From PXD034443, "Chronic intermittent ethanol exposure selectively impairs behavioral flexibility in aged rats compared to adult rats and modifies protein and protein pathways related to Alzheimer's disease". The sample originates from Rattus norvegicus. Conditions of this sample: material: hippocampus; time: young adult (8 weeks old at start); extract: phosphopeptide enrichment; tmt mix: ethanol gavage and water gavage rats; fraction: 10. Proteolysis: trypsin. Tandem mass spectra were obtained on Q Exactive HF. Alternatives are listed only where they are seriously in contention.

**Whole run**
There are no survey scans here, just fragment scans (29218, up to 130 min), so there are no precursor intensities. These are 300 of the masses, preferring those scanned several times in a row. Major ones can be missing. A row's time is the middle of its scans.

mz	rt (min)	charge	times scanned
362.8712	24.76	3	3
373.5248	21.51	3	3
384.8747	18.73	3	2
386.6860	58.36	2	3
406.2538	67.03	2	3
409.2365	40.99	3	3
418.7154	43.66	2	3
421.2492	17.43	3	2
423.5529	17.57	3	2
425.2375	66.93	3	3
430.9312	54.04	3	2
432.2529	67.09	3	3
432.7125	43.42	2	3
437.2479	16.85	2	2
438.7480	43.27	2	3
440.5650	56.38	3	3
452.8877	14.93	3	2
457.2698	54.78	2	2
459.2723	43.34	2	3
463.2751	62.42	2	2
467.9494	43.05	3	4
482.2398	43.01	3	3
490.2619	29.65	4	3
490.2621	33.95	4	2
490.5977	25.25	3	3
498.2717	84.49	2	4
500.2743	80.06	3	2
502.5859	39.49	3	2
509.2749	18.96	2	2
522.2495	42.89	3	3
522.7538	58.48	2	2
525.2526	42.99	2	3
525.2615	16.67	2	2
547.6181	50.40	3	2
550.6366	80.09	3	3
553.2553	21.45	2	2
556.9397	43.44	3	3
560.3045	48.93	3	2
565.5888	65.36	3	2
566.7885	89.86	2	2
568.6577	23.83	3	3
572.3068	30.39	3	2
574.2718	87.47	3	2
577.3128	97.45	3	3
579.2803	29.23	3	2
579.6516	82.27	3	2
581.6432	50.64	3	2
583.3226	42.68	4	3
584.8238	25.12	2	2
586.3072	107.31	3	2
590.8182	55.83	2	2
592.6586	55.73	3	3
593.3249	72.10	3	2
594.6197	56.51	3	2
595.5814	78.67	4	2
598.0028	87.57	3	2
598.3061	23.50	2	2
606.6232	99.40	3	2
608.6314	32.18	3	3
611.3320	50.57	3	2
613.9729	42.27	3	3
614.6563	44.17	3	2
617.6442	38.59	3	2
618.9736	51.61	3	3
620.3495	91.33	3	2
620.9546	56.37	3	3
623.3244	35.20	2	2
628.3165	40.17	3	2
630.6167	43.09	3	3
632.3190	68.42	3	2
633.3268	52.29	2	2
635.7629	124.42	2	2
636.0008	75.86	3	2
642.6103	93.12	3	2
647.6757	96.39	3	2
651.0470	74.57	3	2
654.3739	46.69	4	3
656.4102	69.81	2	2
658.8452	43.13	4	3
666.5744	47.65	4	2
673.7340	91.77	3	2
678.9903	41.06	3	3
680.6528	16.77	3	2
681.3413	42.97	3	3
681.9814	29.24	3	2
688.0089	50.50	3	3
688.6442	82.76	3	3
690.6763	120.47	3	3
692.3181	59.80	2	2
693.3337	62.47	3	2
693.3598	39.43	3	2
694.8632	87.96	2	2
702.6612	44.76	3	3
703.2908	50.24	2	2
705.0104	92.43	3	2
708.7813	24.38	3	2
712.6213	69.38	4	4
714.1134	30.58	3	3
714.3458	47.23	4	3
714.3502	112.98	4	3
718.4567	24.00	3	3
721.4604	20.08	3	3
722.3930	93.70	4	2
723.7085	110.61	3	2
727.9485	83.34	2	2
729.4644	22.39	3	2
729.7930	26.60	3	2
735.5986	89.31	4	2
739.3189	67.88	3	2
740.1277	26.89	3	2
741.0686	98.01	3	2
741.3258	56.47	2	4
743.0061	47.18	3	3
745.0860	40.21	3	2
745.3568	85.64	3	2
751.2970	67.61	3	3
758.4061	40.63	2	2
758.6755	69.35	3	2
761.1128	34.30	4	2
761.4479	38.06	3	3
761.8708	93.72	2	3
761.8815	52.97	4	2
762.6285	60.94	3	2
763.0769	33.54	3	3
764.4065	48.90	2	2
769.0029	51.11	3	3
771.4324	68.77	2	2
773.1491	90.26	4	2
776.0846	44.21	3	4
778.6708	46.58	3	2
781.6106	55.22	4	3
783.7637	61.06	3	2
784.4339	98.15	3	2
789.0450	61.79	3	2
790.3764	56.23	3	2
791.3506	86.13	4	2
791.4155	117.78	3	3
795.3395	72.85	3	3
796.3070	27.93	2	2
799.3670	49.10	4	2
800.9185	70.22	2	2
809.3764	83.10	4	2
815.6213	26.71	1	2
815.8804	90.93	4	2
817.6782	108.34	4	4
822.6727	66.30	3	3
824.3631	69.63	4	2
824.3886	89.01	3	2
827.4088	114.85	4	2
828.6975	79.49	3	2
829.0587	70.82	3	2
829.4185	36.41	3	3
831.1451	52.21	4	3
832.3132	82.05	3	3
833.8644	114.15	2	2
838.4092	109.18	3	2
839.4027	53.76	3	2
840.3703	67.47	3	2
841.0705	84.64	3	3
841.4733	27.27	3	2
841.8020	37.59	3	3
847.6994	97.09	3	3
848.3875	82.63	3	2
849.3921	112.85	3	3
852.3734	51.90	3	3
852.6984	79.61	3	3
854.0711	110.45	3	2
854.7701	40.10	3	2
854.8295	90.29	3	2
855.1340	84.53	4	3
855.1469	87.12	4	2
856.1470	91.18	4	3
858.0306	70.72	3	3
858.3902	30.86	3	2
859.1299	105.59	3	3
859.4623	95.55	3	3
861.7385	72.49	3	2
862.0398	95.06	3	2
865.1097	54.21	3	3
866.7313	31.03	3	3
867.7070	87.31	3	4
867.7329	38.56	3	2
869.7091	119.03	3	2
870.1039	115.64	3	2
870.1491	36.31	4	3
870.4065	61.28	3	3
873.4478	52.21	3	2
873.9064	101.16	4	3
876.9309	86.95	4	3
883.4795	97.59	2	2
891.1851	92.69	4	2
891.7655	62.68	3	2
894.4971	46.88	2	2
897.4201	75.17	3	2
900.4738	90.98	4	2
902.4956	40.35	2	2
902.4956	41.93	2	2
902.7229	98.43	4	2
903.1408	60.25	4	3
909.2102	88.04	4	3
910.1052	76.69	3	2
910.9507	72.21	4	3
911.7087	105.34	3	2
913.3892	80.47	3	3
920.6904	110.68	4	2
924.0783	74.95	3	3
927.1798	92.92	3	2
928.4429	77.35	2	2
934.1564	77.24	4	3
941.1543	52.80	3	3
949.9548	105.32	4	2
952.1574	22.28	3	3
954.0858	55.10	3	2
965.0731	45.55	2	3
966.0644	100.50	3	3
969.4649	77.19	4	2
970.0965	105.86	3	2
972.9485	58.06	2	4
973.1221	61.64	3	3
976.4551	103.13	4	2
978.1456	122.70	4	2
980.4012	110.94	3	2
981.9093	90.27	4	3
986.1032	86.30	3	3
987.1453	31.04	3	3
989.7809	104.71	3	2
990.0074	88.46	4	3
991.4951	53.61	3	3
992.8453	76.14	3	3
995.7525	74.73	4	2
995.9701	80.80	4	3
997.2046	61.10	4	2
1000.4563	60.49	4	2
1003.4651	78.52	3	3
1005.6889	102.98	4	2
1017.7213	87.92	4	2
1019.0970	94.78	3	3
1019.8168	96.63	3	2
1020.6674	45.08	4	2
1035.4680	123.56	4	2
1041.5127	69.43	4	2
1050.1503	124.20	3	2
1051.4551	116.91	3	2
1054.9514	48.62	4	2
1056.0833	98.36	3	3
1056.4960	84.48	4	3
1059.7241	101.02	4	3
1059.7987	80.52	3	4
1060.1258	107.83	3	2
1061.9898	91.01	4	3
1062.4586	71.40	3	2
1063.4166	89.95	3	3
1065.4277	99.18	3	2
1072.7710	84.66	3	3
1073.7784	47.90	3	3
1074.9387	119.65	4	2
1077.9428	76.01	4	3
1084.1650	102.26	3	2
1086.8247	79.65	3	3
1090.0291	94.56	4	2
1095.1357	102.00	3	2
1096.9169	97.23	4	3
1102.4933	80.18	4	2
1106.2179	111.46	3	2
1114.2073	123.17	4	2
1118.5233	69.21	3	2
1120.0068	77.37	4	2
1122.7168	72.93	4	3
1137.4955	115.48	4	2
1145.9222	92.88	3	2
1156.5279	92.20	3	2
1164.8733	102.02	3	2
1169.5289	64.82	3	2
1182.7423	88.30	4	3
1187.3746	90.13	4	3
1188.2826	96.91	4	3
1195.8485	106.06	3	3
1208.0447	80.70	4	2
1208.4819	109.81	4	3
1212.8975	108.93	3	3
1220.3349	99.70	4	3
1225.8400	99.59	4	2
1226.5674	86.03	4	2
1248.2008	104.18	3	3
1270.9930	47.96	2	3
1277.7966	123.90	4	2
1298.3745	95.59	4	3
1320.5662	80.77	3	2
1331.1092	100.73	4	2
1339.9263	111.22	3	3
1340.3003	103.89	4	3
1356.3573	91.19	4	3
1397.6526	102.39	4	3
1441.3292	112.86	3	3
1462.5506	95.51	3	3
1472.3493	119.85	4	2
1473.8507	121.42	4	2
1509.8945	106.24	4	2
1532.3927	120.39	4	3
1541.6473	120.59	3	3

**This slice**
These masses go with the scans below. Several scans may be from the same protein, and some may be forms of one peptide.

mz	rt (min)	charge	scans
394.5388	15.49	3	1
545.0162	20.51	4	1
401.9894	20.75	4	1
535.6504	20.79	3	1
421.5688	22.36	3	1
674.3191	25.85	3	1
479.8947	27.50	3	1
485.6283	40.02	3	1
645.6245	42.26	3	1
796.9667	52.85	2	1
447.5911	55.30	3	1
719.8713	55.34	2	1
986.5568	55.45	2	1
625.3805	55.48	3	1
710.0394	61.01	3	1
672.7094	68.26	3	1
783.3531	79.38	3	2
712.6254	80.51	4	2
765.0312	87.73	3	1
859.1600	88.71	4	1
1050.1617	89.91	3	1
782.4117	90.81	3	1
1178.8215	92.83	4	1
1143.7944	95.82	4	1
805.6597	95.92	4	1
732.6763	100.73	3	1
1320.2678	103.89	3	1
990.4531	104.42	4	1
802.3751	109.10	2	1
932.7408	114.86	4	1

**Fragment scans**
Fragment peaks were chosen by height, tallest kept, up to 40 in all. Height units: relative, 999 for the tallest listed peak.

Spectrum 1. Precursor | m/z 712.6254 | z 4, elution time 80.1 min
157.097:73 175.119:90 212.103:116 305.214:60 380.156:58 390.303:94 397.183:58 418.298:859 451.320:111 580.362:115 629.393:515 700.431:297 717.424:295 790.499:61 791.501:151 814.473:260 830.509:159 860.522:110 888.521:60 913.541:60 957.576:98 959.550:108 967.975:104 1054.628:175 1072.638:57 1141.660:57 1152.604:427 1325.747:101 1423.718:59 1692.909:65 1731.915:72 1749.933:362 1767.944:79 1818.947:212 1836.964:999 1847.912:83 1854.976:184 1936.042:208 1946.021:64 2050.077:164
Candidates:
#1 [TMTpro]-IPNANVSGS[Phospho]HRGSVQELSTIQIR (confidence 45%)
#2 [TMTpro]-IPNANVSGSHRGS[Phospho]VQELSTIQIR (confidence 45%)
#3 [TMTpro]-IPNANVS[Phospho]GSHRGSVQELSTIQIR (confidence 10%)
Protein: A-type voltage-gated potassium channel KCND2 (Kcnd2, Q63881)
Matched peaks, assuming the first:
175.12 y1
212.10 PN internal
305.21 intact tag
390.30 a1
397.18 PNAN internal
418.30 b1
629.39 b3
700.43 b4
717.42 y6
814.47 b5
830.51 y7
913.54 b6
959.55 y8
967.98 y17++
1692.91 y15-H3PO4
1749.93 y16-H3PO4
1836.96 y17-H3PO4
1847.91 y16
1936.04 y18-H3PO4
2050.08 y19-H3PO4

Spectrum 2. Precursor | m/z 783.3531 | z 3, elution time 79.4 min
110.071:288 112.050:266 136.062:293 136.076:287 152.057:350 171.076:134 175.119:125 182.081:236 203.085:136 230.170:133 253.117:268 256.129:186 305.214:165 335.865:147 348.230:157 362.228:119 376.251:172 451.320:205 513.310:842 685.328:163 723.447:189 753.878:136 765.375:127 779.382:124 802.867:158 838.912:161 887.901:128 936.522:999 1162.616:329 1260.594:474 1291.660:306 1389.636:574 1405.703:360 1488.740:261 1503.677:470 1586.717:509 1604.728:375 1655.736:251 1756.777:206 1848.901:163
Candidates:
#1 [TMTpro]-AHPLSGS[Phospho]PEENTSTATMAY (confidence 90%)
#2 [TMTpro]-AHPLS[Phospho]GSPEENTSTATMAY (confidence 5%)
Protein: Rho GTPase activating protein 32 (Arhgap32, A0ABK0LN08)
Matched peaks, assuming the first:
110.07 imm(H)
136.08 imm(Y)
182.08 y1
203.09 MA internal
253.12 y2
305.21 intact tag
362.23 b4++
376.25 b1
513.31 b2
723.45 b4
753.88 b12-H3PO4++
802.87 b12++
887.90 b14-H2O++
936.52 b7-H3PO4
1162.62 b9-H3PO4
1260.59 b9
1291.66 b10-H3PO4
1389.64 b10
1405.70 b11-H3PO4
1503.68 b11
1586.72 b12-H2O
1604.73 b12

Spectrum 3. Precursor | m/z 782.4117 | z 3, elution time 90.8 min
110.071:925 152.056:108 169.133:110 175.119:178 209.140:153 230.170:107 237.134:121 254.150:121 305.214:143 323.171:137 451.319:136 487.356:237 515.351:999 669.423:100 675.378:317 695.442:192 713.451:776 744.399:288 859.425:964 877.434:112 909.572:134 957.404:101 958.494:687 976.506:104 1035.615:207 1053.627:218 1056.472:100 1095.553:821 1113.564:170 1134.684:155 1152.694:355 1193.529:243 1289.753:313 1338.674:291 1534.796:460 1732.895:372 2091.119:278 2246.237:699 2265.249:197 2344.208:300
Candidates:
#1 [TMTpro]-PIPTPVGSVHVDS[Phospho]GASAITR (confidence 95%)
Protein: non-specific serine/threonine protein kinase (Csnk1g1, A0A8I5ZUI8)
Matched peaks:
110.07 imm(H)
175.12 y1
209.14 VH-CO internal
237.13 VH internal
254.15 PVG internal
305.21 intact tag
487.36 a2
515.35 b2
675.38 y7
695.44 b4-H2O
713.45 b4
744.40 y8-H3PO4
859.43 y9-H3PO4
909.57 b6
957.40 y9
958.49 y10-H3PO4
1035.62 b8-H2O
1053.63 b8
1056.47 y10
1095.55 y11-H3PO4
1134.68 b9-H2O
1152.69 b9
1193.53 y11
1289.75 b10
1338.67 y14-H3PO4
1534.80 y16-H3PO4
1732.90 y18-H3PO4

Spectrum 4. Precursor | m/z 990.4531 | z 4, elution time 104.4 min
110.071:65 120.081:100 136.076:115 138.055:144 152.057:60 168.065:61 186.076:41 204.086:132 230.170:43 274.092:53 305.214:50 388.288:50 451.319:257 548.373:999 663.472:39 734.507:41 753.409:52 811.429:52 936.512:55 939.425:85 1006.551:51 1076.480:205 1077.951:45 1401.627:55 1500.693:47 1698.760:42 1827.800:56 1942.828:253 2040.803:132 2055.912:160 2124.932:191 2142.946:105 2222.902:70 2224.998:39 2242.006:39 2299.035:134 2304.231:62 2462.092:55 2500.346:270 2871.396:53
Candidates:
#1 [TMTpro]-ESESSDHPPMVS[Phospho]EEDISVGYSTFQDC[Carbamidomethyl]IPK[TMTpro] (confidence 95%)
Protein: Ankyrin 2 (Ank2, F1M9N9)
Matched peaks:
110.07 imm(H)
120.08 imm(F)
136.08 imm(Y)
305.21 intact tag
451.32 y1
548.37 y2
936.51 y5
939.43 b6
1076.48 b7
1401.63 b10
1500.69 b11
1698.76 b13-H3PO4
1827.80 b14-H3PO4
1942.83 b15-H3PO4
2040.80 b15
2055.91 b16-H3PO4
2142.95 b17-H3PO4
2222.90 b17-H2O
2242.01 b18-H3PO4
2299.04 b19-H3PO4
2462.09 b20-H3PO4

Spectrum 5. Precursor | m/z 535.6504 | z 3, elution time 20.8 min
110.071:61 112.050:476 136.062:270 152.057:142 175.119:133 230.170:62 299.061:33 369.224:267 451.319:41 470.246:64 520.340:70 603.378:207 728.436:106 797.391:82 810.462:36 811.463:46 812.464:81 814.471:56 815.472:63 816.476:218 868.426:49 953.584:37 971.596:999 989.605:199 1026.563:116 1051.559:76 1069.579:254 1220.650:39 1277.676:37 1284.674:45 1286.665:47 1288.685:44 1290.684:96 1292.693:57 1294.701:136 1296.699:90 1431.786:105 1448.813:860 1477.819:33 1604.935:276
Candidates:
#1 [TMTpro]-K[TMTpro]APTEGHTR (confidence 90%)
Protein: Contactin associated protein 2 (Cntnap2, A0A8I6GH02)
Matched peaks:
110.07 imm(H)
175.12 y1
470.25 y4
797.39 y7
868.43 y8
1604.94 parent

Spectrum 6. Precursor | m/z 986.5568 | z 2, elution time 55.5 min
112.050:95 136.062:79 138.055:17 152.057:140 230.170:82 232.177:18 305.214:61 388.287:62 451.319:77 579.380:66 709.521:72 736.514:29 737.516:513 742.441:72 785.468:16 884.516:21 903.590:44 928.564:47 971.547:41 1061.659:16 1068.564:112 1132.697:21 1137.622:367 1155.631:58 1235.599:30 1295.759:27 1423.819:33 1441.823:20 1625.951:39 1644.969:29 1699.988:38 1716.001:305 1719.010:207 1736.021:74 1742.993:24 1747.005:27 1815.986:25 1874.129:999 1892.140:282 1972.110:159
Candidates:
#1 [TMTpro]-K[TMTpro]PS[Phospho]SAAYQK[TMTpro] (confidence 98%)
Protein: Syndecan-2 (Sdc2, P34900)
Matched peaks:
305.21 intact tag
451.32 y1
579.38 y2
709.52 a1
737.52 b1
742.44 y3
884.52 y5
903.59 b3-H3PO4
971.55 y6
1061.66 b5-H3PO4
1132.70 b6-H3PO4
1137.62 y8-H3PO4
1235.60 y8
1295.76 b7-H3PO4
1423.82 b8-H3PO4
1972.11 parent

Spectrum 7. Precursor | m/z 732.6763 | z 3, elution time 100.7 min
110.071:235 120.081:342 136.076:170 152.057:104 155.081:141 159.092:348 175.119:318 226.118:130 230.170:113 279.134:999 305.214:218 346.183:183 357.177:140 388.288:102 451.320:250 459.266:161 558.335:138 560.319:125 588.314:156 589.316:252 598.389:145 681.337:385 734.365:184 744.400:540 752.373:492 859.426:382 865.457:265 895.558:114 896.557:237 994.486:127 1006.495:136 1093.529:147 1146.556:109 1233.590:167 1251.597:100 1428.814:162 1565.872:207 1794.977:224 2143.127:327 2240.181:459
Candidates:
#1 [TMTpro]-SSSDALS[Phospho]ASFN[Deamidated]GEVLGNR (confidence 90%)
Protein: Rho GTPase activating protein 32 (Arhgap32, A0ABK0LN08)
Matched peaks:
120.08 imm(F)
175.12 y1
305.21 intact tag
346.18 y3
459.27 y4
558.34 y5
681.34 b4
734.37 b5-H2O
744.40 y7
752.37 b5
859.43 y8
865.46 b6
1006.50 y9
1093.53 y10
1146.56 y11-H2O
1233.59 y12-H3PO4

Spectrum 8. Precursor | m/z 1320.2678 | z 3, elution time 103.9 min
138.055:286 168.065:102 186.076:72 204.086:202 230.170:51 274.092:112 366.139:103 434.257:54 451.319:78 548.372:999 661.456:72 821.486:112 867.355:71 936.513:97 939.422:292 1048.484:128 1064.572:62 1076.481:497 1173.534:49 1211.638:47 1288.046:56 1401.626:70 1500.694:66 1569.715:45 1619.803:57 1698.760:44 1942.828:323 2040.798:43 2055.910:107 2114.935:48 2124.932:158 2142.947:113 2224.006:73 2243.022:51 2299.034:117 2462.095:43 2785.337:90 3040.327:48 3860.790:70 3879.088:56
The same neutral mass as scan 4, in a different charge state. Recurring here: scan 4's b6, b7, b10, b11, b15, y1, y2 and y5.
Candidates:
#1 [TMTpro]-ESESSDHPPMVS[Phospho]EEDISVGYSTFQDC[Carbamidomethyl]IPK[TMTpro] (confidence 90%)
#2 [TMTpro]-ESESSDHPPMVSEEDIS[Phospho]VGYSTFQDC[Carbamidomethyl]IPK[TMTpro] (confidence 10%)
Protein: Ankyrin 2 (Ank2, F1M9N9)
Matched peaks, assuming the first:
434.26 b1
451.32 y1
548.37 y2
661.46 y3
821.49 y4
936.51 y5
939.42 b6
1048.48 a7
1064.57 y6
1076.48 b7
1173.53 b8
1211.64 y7
1401.63 b10
1500.69 b11
1569.72 b12-H3PO4
1619.80 y11
1698.76 b13-H3PO4
1942.83 b15-H3PO4
2040.80 b15
2055.91 b16-H3PO4
2142.95 b17-H3PO4
2299.03 b19-H3PO4
2462.10 b20-H3PO4
2785.34 y22-H3PO4
3040.33 b25-H3PO4

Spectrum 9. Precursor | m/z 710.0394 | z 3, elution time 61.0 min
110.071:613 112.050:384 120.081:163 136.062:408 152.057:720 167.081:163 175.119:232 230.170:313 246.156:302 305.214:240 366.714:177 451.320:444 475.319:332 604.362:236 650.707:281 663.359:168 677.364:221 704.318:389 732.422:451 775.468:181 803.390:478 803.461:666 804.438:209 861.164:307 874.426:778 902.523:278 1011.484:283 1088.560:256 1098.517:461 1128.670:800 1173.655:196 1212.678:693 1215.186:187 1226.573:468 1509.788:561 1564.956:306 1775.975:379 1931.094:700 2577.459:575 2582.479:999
Candidates:
#1 [TMTpro]-GIEQAVQSHAVAEEEAR (confidence 99%)
Protein: MICOS complex subunit Mic60 (Immt, Q3KR86)
Matched peaks:
110.07 imm(H)
175.12 y1
246.16 y2
305.21 intact tag
475.32 b2
604.36 b3
663.36 b10++
704.32 y6
732.42 b4
775.47 a5
803.39 y7
803.46 b5
874.43 y8
902.52 b6
1011.48 y9
1098.52 y10
1226.57 y11

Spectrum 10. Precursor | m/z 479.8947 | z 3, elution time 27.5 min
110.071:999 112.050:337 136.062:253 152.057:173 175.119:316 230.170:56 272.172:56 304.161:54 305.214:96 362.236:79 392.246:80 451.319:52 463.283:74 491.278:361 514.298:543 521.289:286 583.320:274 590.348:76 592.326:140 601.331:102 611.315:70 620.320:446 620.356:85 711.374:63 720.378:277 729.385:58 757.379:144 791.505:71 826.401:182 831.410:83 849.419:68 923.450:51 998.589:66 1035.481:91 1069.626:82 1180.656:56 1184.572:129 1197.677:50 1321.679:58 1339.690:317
Candidates:
#1 [TMTpro]-GEEHS[Phospho]PLER (confidence 99%)
Protein: Voltage-dependent L-type calcium channel subunit beta-3 (Cacnb3, P54287)
Matched peaks:
110.07 imm(H)
175.12 y1
304.16 y2
305.21 intact tag
362.24 b1
463.28 a2
491.28 b2
514.30 y4
583.32 y5-H3PO4
592.33 a3
620.32 b3
720.38 y6-H3PO4
729.39 a4
757.38 b4
826.40 b5-H3PO4
849.42 y7-H3PO4
923.45 b6-H3PO4

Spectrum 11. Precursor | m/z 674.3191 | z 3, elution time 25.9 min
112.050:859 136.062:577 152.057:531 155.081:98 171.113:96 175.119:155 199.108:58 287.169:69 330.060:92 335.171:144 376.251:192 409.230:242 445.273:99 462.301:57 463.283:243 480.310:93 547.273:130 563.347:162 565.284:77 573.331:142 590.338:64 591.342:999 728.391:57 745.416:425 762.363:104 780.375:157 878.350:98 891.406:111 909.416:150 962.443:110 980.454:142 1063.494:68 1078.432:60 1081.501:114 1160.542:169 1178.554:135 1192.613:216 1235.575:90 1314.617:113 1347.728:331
Candidates:
#1 [TMTpro]-ASQPGPTAESQSS[Phospho]PHR (confidence 85%)
#2 [TMTpro]-ASQPGPTAESQS[Phospho]SPHR (confidence 10%)
Protein: Erythrocyte membrane protein band 4.1-like 2 (Epb41l2, A0A0G2K162)
Matched peaks, assuming the first:
155.08 PG internal
171.11 PT-CO internal
175.12 y1
199.11 PT internal
376.25 b1
409.23 y3
445.27 b2-H2O
463.28 b2
563.35 a3
565.28 y5-H3PO4
573.33 b3-H2O
591.34 b3
728.39 b5-NH3
745.42 b5
780.38 y7-H3PO4
878.35 y7
909.42 y8-H3PO4
980.45 y9-H3PO4
1078.43 y9
1081.50 y10-H3PO4
1178.55 y11-H3PO4
1235.58 y12-H3PO4

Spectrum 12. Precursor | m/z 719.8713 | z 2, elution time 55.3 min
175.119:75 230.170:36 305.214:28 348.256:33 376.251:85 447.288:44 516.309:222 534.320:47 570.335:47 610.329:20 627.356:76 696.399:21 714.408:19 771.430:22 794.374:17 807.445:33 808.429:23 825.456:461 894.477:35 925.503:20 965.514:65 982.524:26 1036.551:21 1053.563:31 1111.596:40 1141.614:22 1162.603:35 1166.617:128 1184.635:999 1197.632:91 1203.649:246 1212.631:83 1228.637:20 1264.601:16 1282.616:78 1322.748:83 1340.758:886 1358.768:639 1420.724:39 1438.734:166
Candidates:
#1 [TMTpro]-AAS[Phospho]PTGPGGALR (confidence 99%)
Protein: Sorcin (Sri, A0ABK0LNI2)
Matched peaks:
175.12 y1
305.21 intact tag
348.26 a1
376.25 b1
447.29 b2
516.31 b3-H3PO4
570.34 y6
610.33 y7-NH3
627.36 y7
714.41 b5-H3PO4
771.43 b6-H3PO4
794.37 b5-H2O
807.45 y9-H2O
808.43 y9-NH3
825.46 y9
894.48 y10-H3PO4
925.50 b8-H3PO4
965.51 y11-H3PO4
982.52 b9-H3PO4
1053.56 b10-H3PO4
1438.73 parent

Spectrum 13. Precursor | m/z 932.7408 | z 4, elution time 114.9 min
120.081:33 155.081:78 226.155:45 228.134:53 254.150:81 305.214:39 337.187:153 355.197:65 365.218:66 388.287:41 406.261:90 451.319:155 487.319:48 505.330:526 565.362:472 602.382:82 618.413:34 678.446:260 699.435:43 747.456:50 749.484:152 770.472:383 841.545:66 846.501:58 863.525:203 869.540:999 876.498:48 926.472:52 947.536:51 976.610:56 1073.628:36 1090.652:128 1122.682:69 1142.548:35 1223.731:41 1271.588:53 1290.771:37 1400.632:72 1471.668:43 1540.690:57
Candidates:
#1 [TMTpro]-TVPPAVPGVTFLSGGQS[Phospho]EEEASINLNAINK[TMTpro] (confidence 45%)
#2 [TMTpro]-TVPPAVPGVTFLS[Phospho]GGQSEEEASINLNAINK[TMTpro] (confidence 45%)
Protein: Fructose-bisphosphate aldolase A (Aldoa, P05065)
Matched peaks, assuming the first:
120.08 imm(F)
155.08 PG internal
228.13 IN internal
254.15 VPG internal
305.21 intact tag
355.20 PGVT internal
365.22 VPPA internal
406.26 b1
451.32 y1
487.32 b2-H2O
505.33 b2
565.36 y2
602.38 b3
678.45 y3
699.44 b4
749.48 y4
770.47 b5
841.55 a6
846.50 y5-NH3
863.53 y5
869.54 b6
976.61 y6
1073.63 y7-NH3
1090.65 y7
1122.68 b9
1223.73 b10
1290.77 y9

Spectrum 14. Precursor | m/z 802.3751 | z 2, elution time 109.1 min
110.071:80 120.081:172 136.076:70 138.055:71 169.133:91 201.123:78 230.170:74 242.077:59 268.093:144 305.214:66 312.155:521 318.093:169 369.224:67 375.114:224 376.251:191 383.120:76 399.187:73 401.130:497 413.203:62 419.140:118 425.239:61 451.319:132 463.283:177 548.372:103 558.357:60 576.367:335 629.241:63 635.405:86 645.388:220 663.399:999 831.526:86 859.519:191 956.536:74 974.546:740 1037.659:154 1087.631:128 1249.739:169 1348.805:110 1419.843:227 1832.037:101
Candidates:
#1 [TMTpro]-ASLSPVDLTS[Phospho]DD (confidence 80%)
#2 [TMTpro]-ASLSPVDLT[Phospho]SDD (confidence 15%)
Protein: Transmembrane protein 44 (Tmem44, D4ADT4)
Matched peaks, assuming the first:
201.12 SL internal
305.21 intact tag
312.16 PVD internal
318.09 y3-H3PO4
376.25 b1
399.19 SPVD internal
419.14 y4-H3PO4
425.24 PVDL internal
463.28 b2
548.37 a3
558.36 b3-H2O
576.37 b3
635.41 a4
645.39 b4-H2O
663.40 b4
831.53 a6
859.52 b6
956.54 b7-H2O
974.55 b7
1087.63 b8

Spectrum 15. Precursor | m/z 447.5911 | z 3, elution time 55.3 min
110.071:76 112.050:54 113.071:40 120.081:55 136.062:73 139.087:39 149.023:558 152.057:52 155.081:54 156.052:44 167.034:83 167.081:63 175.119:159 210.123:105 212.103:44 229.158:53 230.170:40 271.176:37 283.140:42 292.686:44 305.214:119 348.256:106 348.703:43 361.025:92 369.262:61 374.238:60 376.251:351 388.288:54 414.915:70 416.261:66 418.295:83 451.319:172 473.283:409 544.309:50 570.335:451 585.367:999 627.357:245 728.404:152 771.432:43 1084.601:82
Relative to scan 12, the neutral mass is about 97.98 Da lighter. Recurring here: that scan's b1, y1, y6 and y7.
Candidates:
#1 [TMTpro]-AAS[Dehydrated]PTGPGGALR (confidence 85%)
#2 other (confidence 15%)
Protein: Sorcin (Sri, A0ABK0LNI2)
Matched peaks:
175.12 y1
212.10 GPG internal
271.18 y2-NH3
283.14 PGGA internal
305.21 intact tag
348.26 a1
376.25 b1
416.26 y4
473.28 y5
570.34 y6
627.36 y7
728.40 y8
771.43 b6

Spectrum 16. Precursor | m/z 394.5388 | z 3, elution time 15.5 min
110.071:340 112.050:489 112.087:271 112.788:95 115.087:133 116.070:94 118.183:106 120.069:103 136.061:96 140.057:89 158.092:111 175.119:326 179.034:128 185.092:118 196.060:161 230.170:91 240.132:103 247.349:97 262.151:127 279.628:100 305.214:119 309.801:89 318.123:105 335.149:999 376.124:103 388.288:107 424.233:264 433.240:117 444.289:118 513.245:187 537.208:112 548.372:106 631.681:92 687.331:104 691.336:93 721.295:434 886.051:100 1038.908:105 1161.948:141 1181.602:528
Candidates:
#1 [TMTpro]-RPSSDC[Carbamidomethyl]R (confidence 98%)
Protein: Sushi domain containing 2 (Susd2, A0A0G2K0Q8)
Matched peaks:
112.09 imm(R-NH3)
158.09 y1-NH3
175.12 y1
305.21 intact tag
318.12 y2-NH3
335.15 y2
424.23 b5++
537.21 y4
721.30 y6
1181.60 parent

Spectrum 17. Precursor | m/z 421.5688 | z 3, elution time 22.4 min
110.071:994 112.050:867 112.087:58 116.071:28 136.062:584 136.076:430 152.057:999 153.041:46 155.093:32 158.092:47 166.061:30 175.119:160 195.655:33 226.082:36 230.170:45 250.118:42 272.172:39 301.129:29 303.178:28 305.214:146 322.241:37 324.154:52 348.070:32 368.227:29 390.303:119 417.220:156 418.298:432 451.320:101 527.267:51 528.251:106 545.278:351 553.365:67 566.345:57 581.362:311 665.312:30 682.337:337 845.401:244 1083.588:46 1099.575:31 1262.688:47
Candidates:
#1 [TMTpro]-IYHQNQR (confidence 99%)
Protein: A-type voltage-gated potassium channel KCND2 (Kcnd2, Q63881) (or a close relative)
Matched peaks:
110.07 imm(H)
112.09 imm(R-NH3)
136.08 imm(Y)
158.09 y1-NH3
175.12 y1
301.13 YH internal
303.18 y2
305.21 intact tag
390.30 a1
417.22 y3
418.30 b1
527.27 y4-H2O
528.25 y4-NH3
545.28 y4
553.37 a2
581.36 b2
665.31 y5-NH3
682.34 y5
845.40 y6
1262.69 parent

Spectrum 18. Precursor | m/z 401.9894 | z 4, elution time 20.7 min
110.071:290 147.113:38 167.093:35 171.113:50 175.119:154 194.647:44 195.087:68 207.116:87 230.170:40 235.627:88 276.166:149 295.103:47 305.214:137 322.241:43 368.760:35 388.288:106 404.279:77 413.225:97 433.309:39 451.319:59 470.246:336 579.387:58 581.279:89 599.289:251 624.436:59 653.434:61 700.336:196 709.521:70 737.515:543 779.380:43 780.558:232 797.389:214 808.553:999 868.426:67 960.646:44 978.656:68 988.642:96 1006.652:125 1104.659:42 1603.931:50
Same neutral mass as scan 5, in a different charge state and at about the same time. Recurring here: that scan's y1, y4, y7 and y8.
Candidates:
#1 [TMTpro]-K[TMTpro]APTEGHTR (confidence 99%)
Protein: Contactin associated protein 2 (Cntnap2, A0A8I6GH02)
Matched peaks:
110.07 imm(H)
167.09 GH-CO internal
175.12 y1
195.09 GH internal
207.12 y3++
235.63 y4++
276.17 y2
305.21 intact tag
413.23 y3
470.25 y4
581.28 y5-H2O
599.29 y5
700.34 y6
709.52 a1
737.52 b1
779.38 y7-H2O
780.56 a2
797.39 y7
808.55 b2
868.43 y8
978.66 a4
988.64 b4-H2O
1006.65 b4

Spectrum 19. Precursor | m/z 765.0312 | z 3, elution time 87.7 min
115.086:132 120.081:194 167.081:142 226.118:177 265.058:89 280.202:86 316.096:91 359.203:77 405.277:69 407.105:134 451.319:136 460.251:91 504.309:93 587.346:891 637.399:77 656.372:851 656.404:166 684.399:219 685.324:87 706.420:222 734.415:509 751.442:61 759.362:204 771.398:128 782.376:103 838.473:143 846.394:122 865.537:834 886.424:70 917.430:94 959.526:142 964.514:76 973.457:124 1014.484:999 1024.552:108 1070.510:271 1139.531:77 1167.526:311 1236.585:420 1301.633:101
Candidates:
#1 [TMTpro]-QPGFPQPS[Phospho]PSDDPSLSPR (confidence 99%)
Protein: Protein phosphatase 1 regulatory subunit 14A (Ppp1r14a, Q99MC0)
Matched peaks:
120.08 imm(F)
226.12 PQ internal
265.06 PS[Phospho] internal
359.20 y3
405.28 a1
587.35 b3
656.37 y6
706.42 a4
734.42 b4
759.36 parent-NH3+++
771.40 y7
886.42 y8
959.53 b6
973.46 y9
1070.51 y10
1139.53 y11-H3PO4
1236.59 y12-H3PO4

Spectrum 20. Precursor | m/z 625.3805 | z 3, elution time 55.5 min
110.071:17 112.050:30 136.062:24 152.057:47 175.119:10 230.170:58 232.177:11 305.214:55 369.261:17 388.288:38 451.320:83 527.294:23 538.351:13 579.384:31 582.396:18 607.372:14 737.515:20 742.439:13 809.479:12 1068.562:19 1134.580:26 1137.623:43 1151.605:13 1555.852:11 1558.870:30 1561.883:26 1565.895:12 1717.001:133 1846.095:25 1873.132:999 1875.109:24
Candidates:
#1 [TMTpro]-K[TMTpro]PS[Dehydrated]SAAYQK[TMTpro] (confidence 20%)
#2 [TMTpro]-K[TMTpro]PSS[Dehydrated]AAYQK[TMTpro] (confidence 20%)
#3 other (confidence 60%)
Protein: Syndecan-2 (Sdc2, P34900), if the peptide is right
Matched peaks, assuming the first:
305.21 intact tag
369.26 b1++
451.32 y1
579.38 y2
737.52 b1
742.44 y3
1137.62 y8

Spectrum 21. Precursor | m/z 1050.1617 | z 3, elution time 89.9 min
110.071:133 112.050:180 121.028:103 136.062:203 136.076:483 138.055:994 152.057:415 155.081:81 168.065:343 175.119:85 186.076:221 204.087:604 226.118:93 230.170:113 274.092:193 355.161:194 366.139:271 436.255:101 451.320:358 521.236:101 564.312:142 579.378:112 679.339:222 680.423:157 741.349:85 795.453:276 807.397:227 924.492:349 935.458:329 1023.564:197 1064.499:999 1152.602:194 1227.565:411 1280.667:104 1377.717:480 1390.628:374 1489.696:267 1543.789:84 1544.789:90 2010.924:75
Candidates:
#1 [TMTpro]-MQDQQEYYVTT[Phospho]PGAEVEDTQK[TMTpro] (confidence 85%)
#2 [TMTpro]-MQDQQEYYVT[Phospho]TPGAEVEDTQK[TMTpro] (confidence 15%)
Protein: Ankyrin 2 (Ank2, F1M9N9)
Matched peaks, assuming the first:
136.08 imm(Y)
155.08 PG internal
226.12 PGA internal
355.16 PGAE internal
436.26 b1
451.32 y1
564.31 b2
579.38 y2
679.34 b3
680.42 y3
795.45 y4
807.40 b4
924.49 y5
935.46 b5
1023.56 y6
1064.50 b6
1152.60 y7
1227.57 b7
1280.67 y9
1377.72 y10
1390.63 b8
1489.70 b9

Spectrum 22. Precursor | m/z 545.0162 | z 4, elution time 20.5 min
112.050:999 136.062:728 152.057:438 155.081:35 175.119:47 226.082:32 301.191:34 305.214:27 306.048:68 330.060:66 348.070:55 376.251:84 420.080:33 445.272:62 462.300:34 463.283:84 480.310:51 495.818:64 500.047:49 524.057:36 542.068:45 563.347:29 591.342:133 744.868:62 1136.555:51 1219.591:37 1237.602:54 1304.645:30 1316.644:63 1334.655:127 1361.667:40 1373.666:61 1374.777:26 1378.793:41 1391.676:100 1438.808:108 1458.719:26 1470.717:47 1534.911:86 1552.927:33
Against scan 11, the neutral mass is about 156.10 Da heavier. Shared peaks include scan 11's b1, b2, b3 and y1.
Candidates:
#1 [TMTpro]-ASQPGPTAESQSS[Phospho]PHRR (confidence 65%)
#2 [TMTpro]-ASQPGPTAESQS[Phospho]SPHRR (confidence 15%)
#3 [TMTpro]-ASQPGPTAES[Phospho]QSSPHRR (confidence 15%)
Protein: Erythrocyte membrane protein band 4.1-like 2 (Epb41l2, A0A0G2K162)
Matched peaks, assuming the first:
175.12 y1
305.21 intact tag
376.25 b1
445.27 b2-H2O
463.28 b2
563.35 a3
591.34 b3
744.87 y14-H3PO4++
1136.56 y10-H3PO4
1237.60 y11-H3PO4
1334.66 y12-H3PO4
1391.68 y13-H3PO4

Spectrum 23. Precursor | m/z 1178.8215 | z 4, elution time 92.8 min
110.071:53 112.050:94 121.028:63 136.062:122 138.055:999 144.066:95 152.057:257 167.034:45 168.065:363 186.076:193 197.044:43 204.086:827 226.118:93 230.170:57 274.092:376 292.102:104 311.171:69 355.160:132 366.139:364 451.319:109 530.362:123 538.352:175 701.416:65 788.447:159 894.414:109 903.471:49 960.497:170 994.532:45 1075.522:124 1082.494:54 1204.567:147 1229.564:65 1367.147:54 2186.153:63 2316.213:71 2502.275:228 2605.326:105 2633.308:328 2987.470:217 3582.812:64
Candidates:
#1 [TMTpro]-RYVSS[Phospho]DGTEK[TMTpro]EEITMQGMPQEPVNIEDGDSYSK[TMTpro] (confidence 30%)
#2 [TMTpro]-RYVS[Phospho]SDGTEK[TMTpro]EEITMQGMPQEPVNIEDGDSYSK[TMTpro] (confidence 25%)
#3 [TMTpro]-RYVSSDGTEK[TMTpro]EEIT[Phospho]MQGMPQEPVNIEDGDSYSK[TMTpro] (confidence 20%)
#4 [TMTpro]-RYVSSDGT[Phospho]EK[TMTpro]EEITMQGMPQEPVNIEDGDSYSK[TMTpro] (confidence 10%)
Protein: Ankyrin 2 (Ank2, F1M9N9)
Matched peaks, assuming the first:
311.17 PVN internal
355.16 PQE internal
451.32 y1
538.35 y2
701.42 y3
788.45 y4
903.47 y5
960.50 y6
994.53 b6-H3PO4
1075.52 y7
1204.57 y8
2186.15 b14-H3PO4
2502.28 b17-H3PO4
2633.31 b18-H3PO4
2987.47 b21-H3PO4

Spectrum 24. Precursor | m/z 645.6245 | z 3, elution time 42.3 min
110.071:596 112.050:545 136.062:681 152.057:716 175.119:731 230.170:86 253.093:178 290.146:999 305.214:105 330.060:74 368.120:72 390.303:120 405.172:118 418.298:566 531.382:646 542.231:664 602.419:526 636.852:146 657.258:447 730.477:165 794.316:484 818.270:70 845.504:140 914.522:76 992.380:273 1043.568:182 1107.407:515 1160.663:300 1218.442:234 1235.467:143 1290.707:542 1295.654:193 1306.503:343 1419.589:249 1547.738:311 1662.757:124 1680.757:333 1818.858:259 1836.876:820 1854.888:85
Candidates:
#1 [TMTpro]-LLAQDS[Phospho]EHDHN[Deamidated]DR (confidence 90%)
Protein: Voltage-dependent L-type calcium channel subunit beta-3 (Cacnb3, P54287)
Matched peaks:
110.07 imm(H)
175.12 y1
253.09 HD internal
290.15 y2
305.21 intact tag
368.12 DHN[Deamidated] internal
390.30 a1
405.17 y3
418.30 b1
531.38 b2
542.23 y4
602.42 b3
657.26 y5
730.48 b4
794.32 y6
845.50 b5
914.52 b6-H3PO4
992.38 y8-H3PO4
1043.57 b7-H3PO4
1107.41 y9-H3PO4
1235.47 y10-H3PO4
1295.65 b9-H3PO4
1306.50 y11-H3PO4
1419.59 y12-H3PO4
1547.74 b11-H3PO4
1662.76 b12-H3PO4

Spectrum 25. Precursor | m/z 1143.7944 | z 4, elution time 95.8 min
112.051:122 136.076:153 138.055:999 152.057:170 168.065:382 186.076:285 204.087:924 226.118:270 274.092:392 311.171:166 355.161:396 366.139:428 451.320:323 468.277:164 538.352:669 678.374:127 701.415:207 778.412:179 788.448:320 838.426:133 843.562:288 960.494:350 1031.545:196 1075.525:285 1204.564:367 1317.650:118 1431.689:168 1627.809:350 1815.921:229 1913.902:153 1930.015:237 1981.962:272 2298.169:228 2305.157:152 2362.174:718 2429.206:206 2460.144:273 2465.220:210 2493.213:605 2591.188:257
Candidates:
#1 [TMTpro]-YVS[Phospho]SDGTEK[TMTpro]EEITM[Oxidation]QGMPQEPVNIEDGDSYSK[TMTpro] (confidence 55%)
#2 [TMTpro]-YVSS[Phospho]DGTEK[TMTpro]EEITM[Oxidation]QGMPQEPVNIEDGDSYSK[TMTpro] (confidence 35%)
#3 [TMTpro]-YVSSDGT[Phospho]EK[TMTpro]EEITM[Oxidation]QGMPQEPVNIEDGDSYSK[TMTpro] (confidence 5%)
Protein: Ankyrin 2 (Ank2, F1M9N9)
Matched peaks, assuming the first:
136.08 imm(Y)
226.12 PQ internal
311.17 PVN internal
355.16 PQE internal
451.32 y1
468.28 b1
538.35 y2
701.42 y3
788.45 y4
838.43 b5-H3PO4
960.49 y6
1075.53 y7
1204.56 y8
1317.65 y9
1431.69 y10
1627.81 y12
1815.92 b11-H3PO4
1913.90 b11
1981.96 y15
2305.16 b15-H3PO4
2362.17 b16-H3PO4
2460.14 b16
2493.21 b17-H3PO4
2591.19 b17

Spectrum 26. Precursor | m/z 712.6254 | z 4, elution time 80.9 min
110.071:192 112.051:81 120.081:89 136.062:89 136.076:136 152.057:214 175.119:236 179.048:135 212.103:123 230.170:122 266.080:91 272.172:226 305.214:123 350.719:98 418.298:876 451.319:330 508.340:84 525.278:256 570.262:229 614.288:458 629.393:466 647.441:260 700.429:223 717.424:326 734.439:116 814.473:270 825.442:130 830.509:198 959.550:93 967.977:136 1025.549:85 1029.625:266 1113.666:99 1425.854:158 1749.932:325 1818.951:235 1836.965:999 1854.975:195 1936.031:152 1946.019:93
Candidates:
#1 [TMTpro]-IPNANVSGSHRGS[Phospho]VQELSTIQIR (confidence 40%)
#2 [TMTpro]-IPNANVSGS[Phospho]HRGSVQELSTIQIR (confidence 40%)
#3 [TMTpro]-IPNANVS[Phospho]GSHRGSVQELSTIQIR (confidence 10%)
Protein: A-type voltage-gated potassium channel KCND2 (Kcnd2, Q63881)
Matched peaks, assuming the first:
110.07 imm(H)
175.12 y1
212.10 PN internal
305.21 intact tag
418.30 b1
629.39 b3
700.43 b4
717.42 y6
814.47 b5
830.51 y7
959.55 y8
967.98 y17++
1025.55 y19-H3PO4++
1749.93 y16-H3PO4
1836.97 y17-H3PO4
1936.03 y18-H3PO4

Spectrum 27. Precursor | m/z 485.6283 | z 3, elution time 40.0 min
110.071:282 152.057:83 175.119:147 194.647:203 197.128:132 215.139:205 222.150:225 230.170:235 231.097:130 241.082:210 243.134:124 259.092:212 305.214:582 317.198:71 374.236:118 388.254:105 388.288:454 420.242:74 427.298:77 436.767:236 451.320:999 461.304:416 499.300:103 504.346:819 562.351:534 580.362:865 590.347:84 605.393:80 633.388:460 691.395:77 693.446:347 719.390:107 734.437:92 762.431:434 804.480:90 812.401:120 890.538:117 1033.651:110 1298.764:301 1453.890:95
Candidates:
#1 AK[TMTpro]EELEK[TMTpro] (confidence 80%)
#2 [TMTpro]-SIQELEK[TMTpro] (confidence 15%)
Protein: MICOS complex subunit Mic60 (Immt, Q3KR86), if the peptide is right
Matched peaks, assuming the first:
215.14 EL-CO internal
231.10 EE-CO internal
241.08 EE-H2O internal
243.13 EL internal
259.09 EE internal
305.21 intact tag
317.20 b3++
451.32 y1
504.35 b2
562.35 y2-H2O
580.36 y2
605.39 a3
633.39 b3
691.40 K[TMTpro]EE internal
693.45 y3
734.44 a4
762.43 b4
804.48 y4-H2O

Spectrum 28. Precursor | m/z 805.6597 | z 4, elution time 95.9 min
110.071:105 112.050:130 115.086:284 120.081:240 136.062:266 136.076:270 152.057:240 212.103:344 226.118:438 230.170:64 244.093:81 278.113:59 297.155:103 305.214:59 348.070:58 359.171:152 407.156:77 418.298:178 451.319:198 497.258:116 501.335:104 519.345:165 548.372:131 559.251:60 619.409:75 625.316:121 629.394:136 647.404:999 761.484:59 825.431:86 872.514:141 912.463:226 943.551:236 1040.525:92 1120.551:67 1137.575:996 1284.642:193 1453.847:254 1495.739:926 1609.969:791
Candidates:
#1 [TMTpro]-LTQPQAFDYNEIPNFPQSTVQGHAGR (confidence 99%)
Protein: Purine nucleoside phosphorylase (Pnp, P85973)
Matched peaks:
110.07 imm(H)
120.08 imm(F)
136.08 imm(Y)
212.10 PN internal
226.12 QP internal
244.09 NE internal
278.11 YN internal
297.16 PQA internal
305.21 intact tag
359.17 PNF internal
407.16 YNE internal
418.30 b1
497.26 y5
501.34 b2-H2O
519.35 b2
559.25 PQAFD internal
619.41 a3
625.32 y6
629.39 b3-H2O
647.40 b3
825.43 y8
872.51 b5
912.46 y9
943.55 b6
1040.53 y10
1120.55 y11-NH3
1137.58 y11
1284.64 y12
1495.74 y14

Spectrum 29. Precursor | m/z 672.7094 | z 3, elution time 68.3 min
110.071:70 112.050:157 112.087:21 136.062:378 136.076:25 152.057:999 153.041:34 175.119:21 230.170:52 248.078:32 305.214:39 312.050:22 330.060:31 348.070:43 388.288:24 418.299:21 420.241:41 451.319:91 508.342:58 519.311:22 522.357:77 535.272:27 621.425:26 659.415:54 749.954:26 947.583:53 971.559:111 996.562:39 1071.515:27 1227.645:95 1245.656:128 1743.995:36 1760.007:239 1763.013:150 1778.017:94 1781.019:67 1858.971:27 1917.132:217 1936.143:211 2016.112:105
Candidates:
#1 [TMTpro]-DVINRS[Phospho]PTQLGK[TMTpro] (confidence 90%)
Protein: Rho GTPase activating protein 32 (Arhgap32, A0ABK0LN08)
Matched peaks:
112.09 imm(R-NH3)
305.21 intact tag
420.24 b1
451.32 y1
508.34 y2
519.31 b2
535.27 b6++
621.43 y3
749.95 y11-H3PO4++
947.58 y6
971.56 b6-H3PO4
2016.11 parent

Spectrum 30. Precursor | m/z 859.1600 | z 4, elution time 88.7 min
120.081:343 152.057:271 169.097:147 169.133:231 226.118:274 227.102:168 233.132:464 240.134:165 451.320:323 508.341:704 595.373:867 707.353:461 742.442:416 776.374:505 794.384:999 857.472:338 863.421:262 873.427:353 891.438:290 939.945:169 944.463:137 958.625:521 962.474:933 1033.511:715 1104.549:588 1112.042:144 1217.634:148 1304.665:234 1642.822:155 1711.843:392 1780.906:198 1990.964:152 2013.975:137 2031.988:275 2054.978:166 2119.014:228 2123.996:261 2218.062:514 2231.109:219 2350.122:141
Candidates:
#1 [TMTpro]-TEGDSPAAALSPQMHQES[Phospho]VQQDFSGK[TMTpro] (confidence 95%)
#2 [TMTpro]-TEGDSPAAALS[Phospho]PQMHQESVQQDFSGK[TMTpro] (confidence 5%)
Protein: Ankyrin 2 (Ank2, F1M9N9)
Matched peaks, assuming the first:
120.08 imm(F)
169.10 PA internal
226.12 PQ internal
240.13 PAA internal
451.32 y1
508.34 y2
595.37 y3
707.35 b4
742.44 y4
776.37 b5-H2O
794.38 b5
857.47 y5
873.43 b6-H2O
891.44 b6
944.46 b7-H2O
962.47 b7
1033.51 b8
1104.55 b9
1112.04 b19-H3PO4++
1217.63 b10
1304.67 b11
2031.99 y15-H3PO4
2054.98 b17
2119.01 y16-H3PO4
2124.00 b18-H3PO4

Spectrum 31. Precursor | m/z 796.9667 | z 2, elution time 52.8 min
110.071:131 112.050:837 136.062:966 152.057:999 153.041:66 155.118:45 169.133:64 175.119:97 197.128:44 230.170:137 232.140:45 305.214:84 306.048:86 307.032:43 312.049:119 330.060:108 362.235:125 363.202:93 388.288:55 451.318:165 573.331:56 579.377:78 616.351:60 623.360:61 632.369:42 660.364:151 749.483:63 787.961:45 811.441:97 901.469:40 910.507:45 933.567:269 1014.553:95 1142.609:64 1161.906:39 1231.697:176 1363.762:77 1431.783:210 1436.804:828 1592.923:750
Candidates:
#1 [TMTpro]-GPGGSPSGLQK[TMTpro] (confidence 99%)
Protein: Protein phosphatase 1 regulatory subunit 14A (Ppp1r14a, Q99MC0)
Matched peaks:
305.21 intact tag
362.24 b1
451.32 y1
573.33 b4
579.38 y2
616.35 y10++
632.37 a5
660.36 b5
749.48 y4
787.96 parent-H2O++
901.47 b8
933.57 y6
1014.55 b9
1142.61 b10
1231.70 y10
1592.92 parent

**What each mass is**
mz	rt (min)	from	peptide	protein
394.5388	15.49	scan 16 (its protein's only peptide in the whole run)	[TMTpro]-RPSSDC[Carbamidomethyl]R	Susd2 (rests on one peptide)
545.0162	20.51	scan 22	[TMTpro]-ASQPGPTAESQSS[Phospho]PHRR (site uncertain)	Epb41l2
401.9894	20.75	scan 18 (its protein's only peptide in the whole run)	[TMTpro]-K[TMTpro]APTEGHTR	Cntnap2 (rests on one peptide)
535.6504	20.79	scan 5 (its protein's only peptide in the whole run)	[TMTpro]-K[TMTpro]APTEGHTR	Cntnap2 (rests on one peptide)
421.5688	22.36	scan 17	[TMTpro]-IYHQNQR	Kcnd2 (or a close relative)
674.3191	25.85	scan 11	[TMTpro]-ASQPGPTAESQSS[Phospho]PHR (site uncertain)	Epb41l2
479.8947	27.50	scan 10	[TMTpro]-GEEHS[Phospho]PLER	Cacnb3
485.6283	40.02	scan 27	AK[TMTpro]EELEK[TMTpro] (uncertain)	Immt, if the peptide is right
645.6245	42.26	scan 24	[TMTpro]-LLAQDS[Phospho]EHDHN[Deamidated]DR	Cacnb3
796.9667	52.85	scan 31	[TMTpro]-GPGGSPSGLQK[TMTpro]	Ppp1r14a
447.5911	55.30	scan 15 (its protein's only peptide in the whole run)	[TMTpro]-AAS[Dehydrated]PTGPGGALR	Sri (rests on one peptide)
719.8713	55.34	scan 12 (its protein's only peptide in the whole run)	[TMTpro]-AAS[Phospho]PTGPGGALR	Sri (rests on one peptide)
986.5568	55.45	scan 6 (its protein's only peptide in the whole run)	[TMTpro]-K[TMTpro]PS[Phospho]SAAYQK[TMTpro]	Sdc2 (rests on one peptide)
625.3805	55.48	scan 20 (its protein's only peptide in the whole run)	[TMTpro]-K[TMTpro]PS[Dehydrated]SAAYQK[TMTpro] (only a guess)	Sdc2, if the peptide is right (rests on one peptide)
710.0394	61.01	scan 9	[TMTpro]-GIEQAVQSHAVAEEEAR	Immt
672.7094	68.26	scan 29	[TMTpro]-DVINRS[Phospho]PTQLGK[TMTpro]	Arhgap32
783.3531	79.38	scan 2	[TMTpro]-AHPLSGS[Phospho]PEENTSTATMAY (site uncertain)	Arhgap32
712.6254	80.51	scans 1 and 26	[TMTpro]-IPNANVSGS[Phospho]HRGSVQELSTIQIR (site uncertain)	Kcnd2
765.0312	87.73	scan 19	[TMTpro]-QPGFPQPS[Phospho]PSDDPSLSPR	Ppp1r14a
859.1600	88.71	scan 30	[TMTpro]-TEGDSPAAALSPQMHQES[Phospho]VQQDFSGK[TMTpro] (site uncertain)	Ank2
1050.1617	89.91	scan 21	[TMTpro]-MQDQQEYYVTT[Phospho]PGAEVEDTQK[TMTpro] (site uncertain)	Ank2
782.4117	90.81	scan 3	[TMTpro]-PIPTPVGSVHVDS[Phospho]GASAITR	Csnk1g1
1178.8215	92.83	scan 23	[TMTpro]-RYVSS[Phospho]DGTEK[TMTpro]EEITMQGMPQEPVNIEDGDSYSK[TMTpro] (site uncertain)	Ank2
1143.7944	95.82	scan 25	[TMTpro]-YVS[Phospho]SDGTEK[TMTpro]EEITM[Oxidation]QGMPQEPVNIEDGDSYSK[TMTpro] (site uncertain)	Ank2
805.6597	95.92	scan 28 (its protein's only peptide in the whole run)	[TMTpro]-LTQPQAFDYNEIPNFPQSTVQGHAGR	Pnp (rests on one peptide)
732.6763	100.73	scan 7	[TMTpro]-SSSDALS[Phospho]ASFN[Deamidated]GEVLGNR	Arhgap32
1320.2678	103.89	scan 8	[TMTpro]-ESESSDHPPMVS[Phospho]EEDISVGYSTFQDC[Carbamidomethyl]IPK[TMTpro] (site uncertain)	Ank2
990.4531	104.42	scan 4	[TMTpro]-ESESSDHPPMVS[Phospho]EEDISVGYSTFQDC[Carbamidomethyl]IPK[TMTpro]	Ank2
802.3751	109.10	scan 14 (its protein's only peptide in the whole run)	[TMTpro]-ASLSPVDLTS[Phospho]DD (site uncertain)	Tmem44 (rests on one peptide)
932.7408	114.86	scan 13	[TMTpro]-TVPPAVPGVTFLSGGQS[Phospho]EEEASINLNAINK[TMTpro] (site uncertain)	Aldoa

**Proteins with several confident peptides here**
- Scans 1, 17 and 26: 2 peptides of A-type voltage-gated potassium channel KCND2 (Kcnd2, Q63881). These scans cover residues 412-418 and 540-562 of its 630 residues. 1 of the peptides could also come from a close relative.
- Scans 2, 7 and 29: 3 peptides of Rho GTPase activating protein 32 (Arhgap32, A0ABK0LN08). These scans cover residues 755-772, 972-983 and 1271-1289 of its 2112 residues.
- Scans 4, 8, 21, 23, 25 and 30: 5 peptides of Ankyrin 2 (Ank2, F1M9N9). These scans cover residues 3683-3758 and 3877-3909 of its 3928 residues.
- Scans 10 and 24: 2 peptides of Voltage-dependent L-type calcium channel subunit beta-3 (Cacnb3, P54287). These scans cover residues 389-397 and 459-471 of its 484 residues.
- Scans 11 and 22: 2 peptides of Erythrocyte membrane protein band 4.1-like 2 (Epb41l2, A0A0G2K162). These scans cover residues 46-62 of its 1048 residues.
- Scans 19 and 31: 2 peptides of Protein phosphatase 1 regulatory subunit 14A (Ppp1r14a, Q99MC0). These scans cover residues 22-32 and 121-138 of its 147 residues.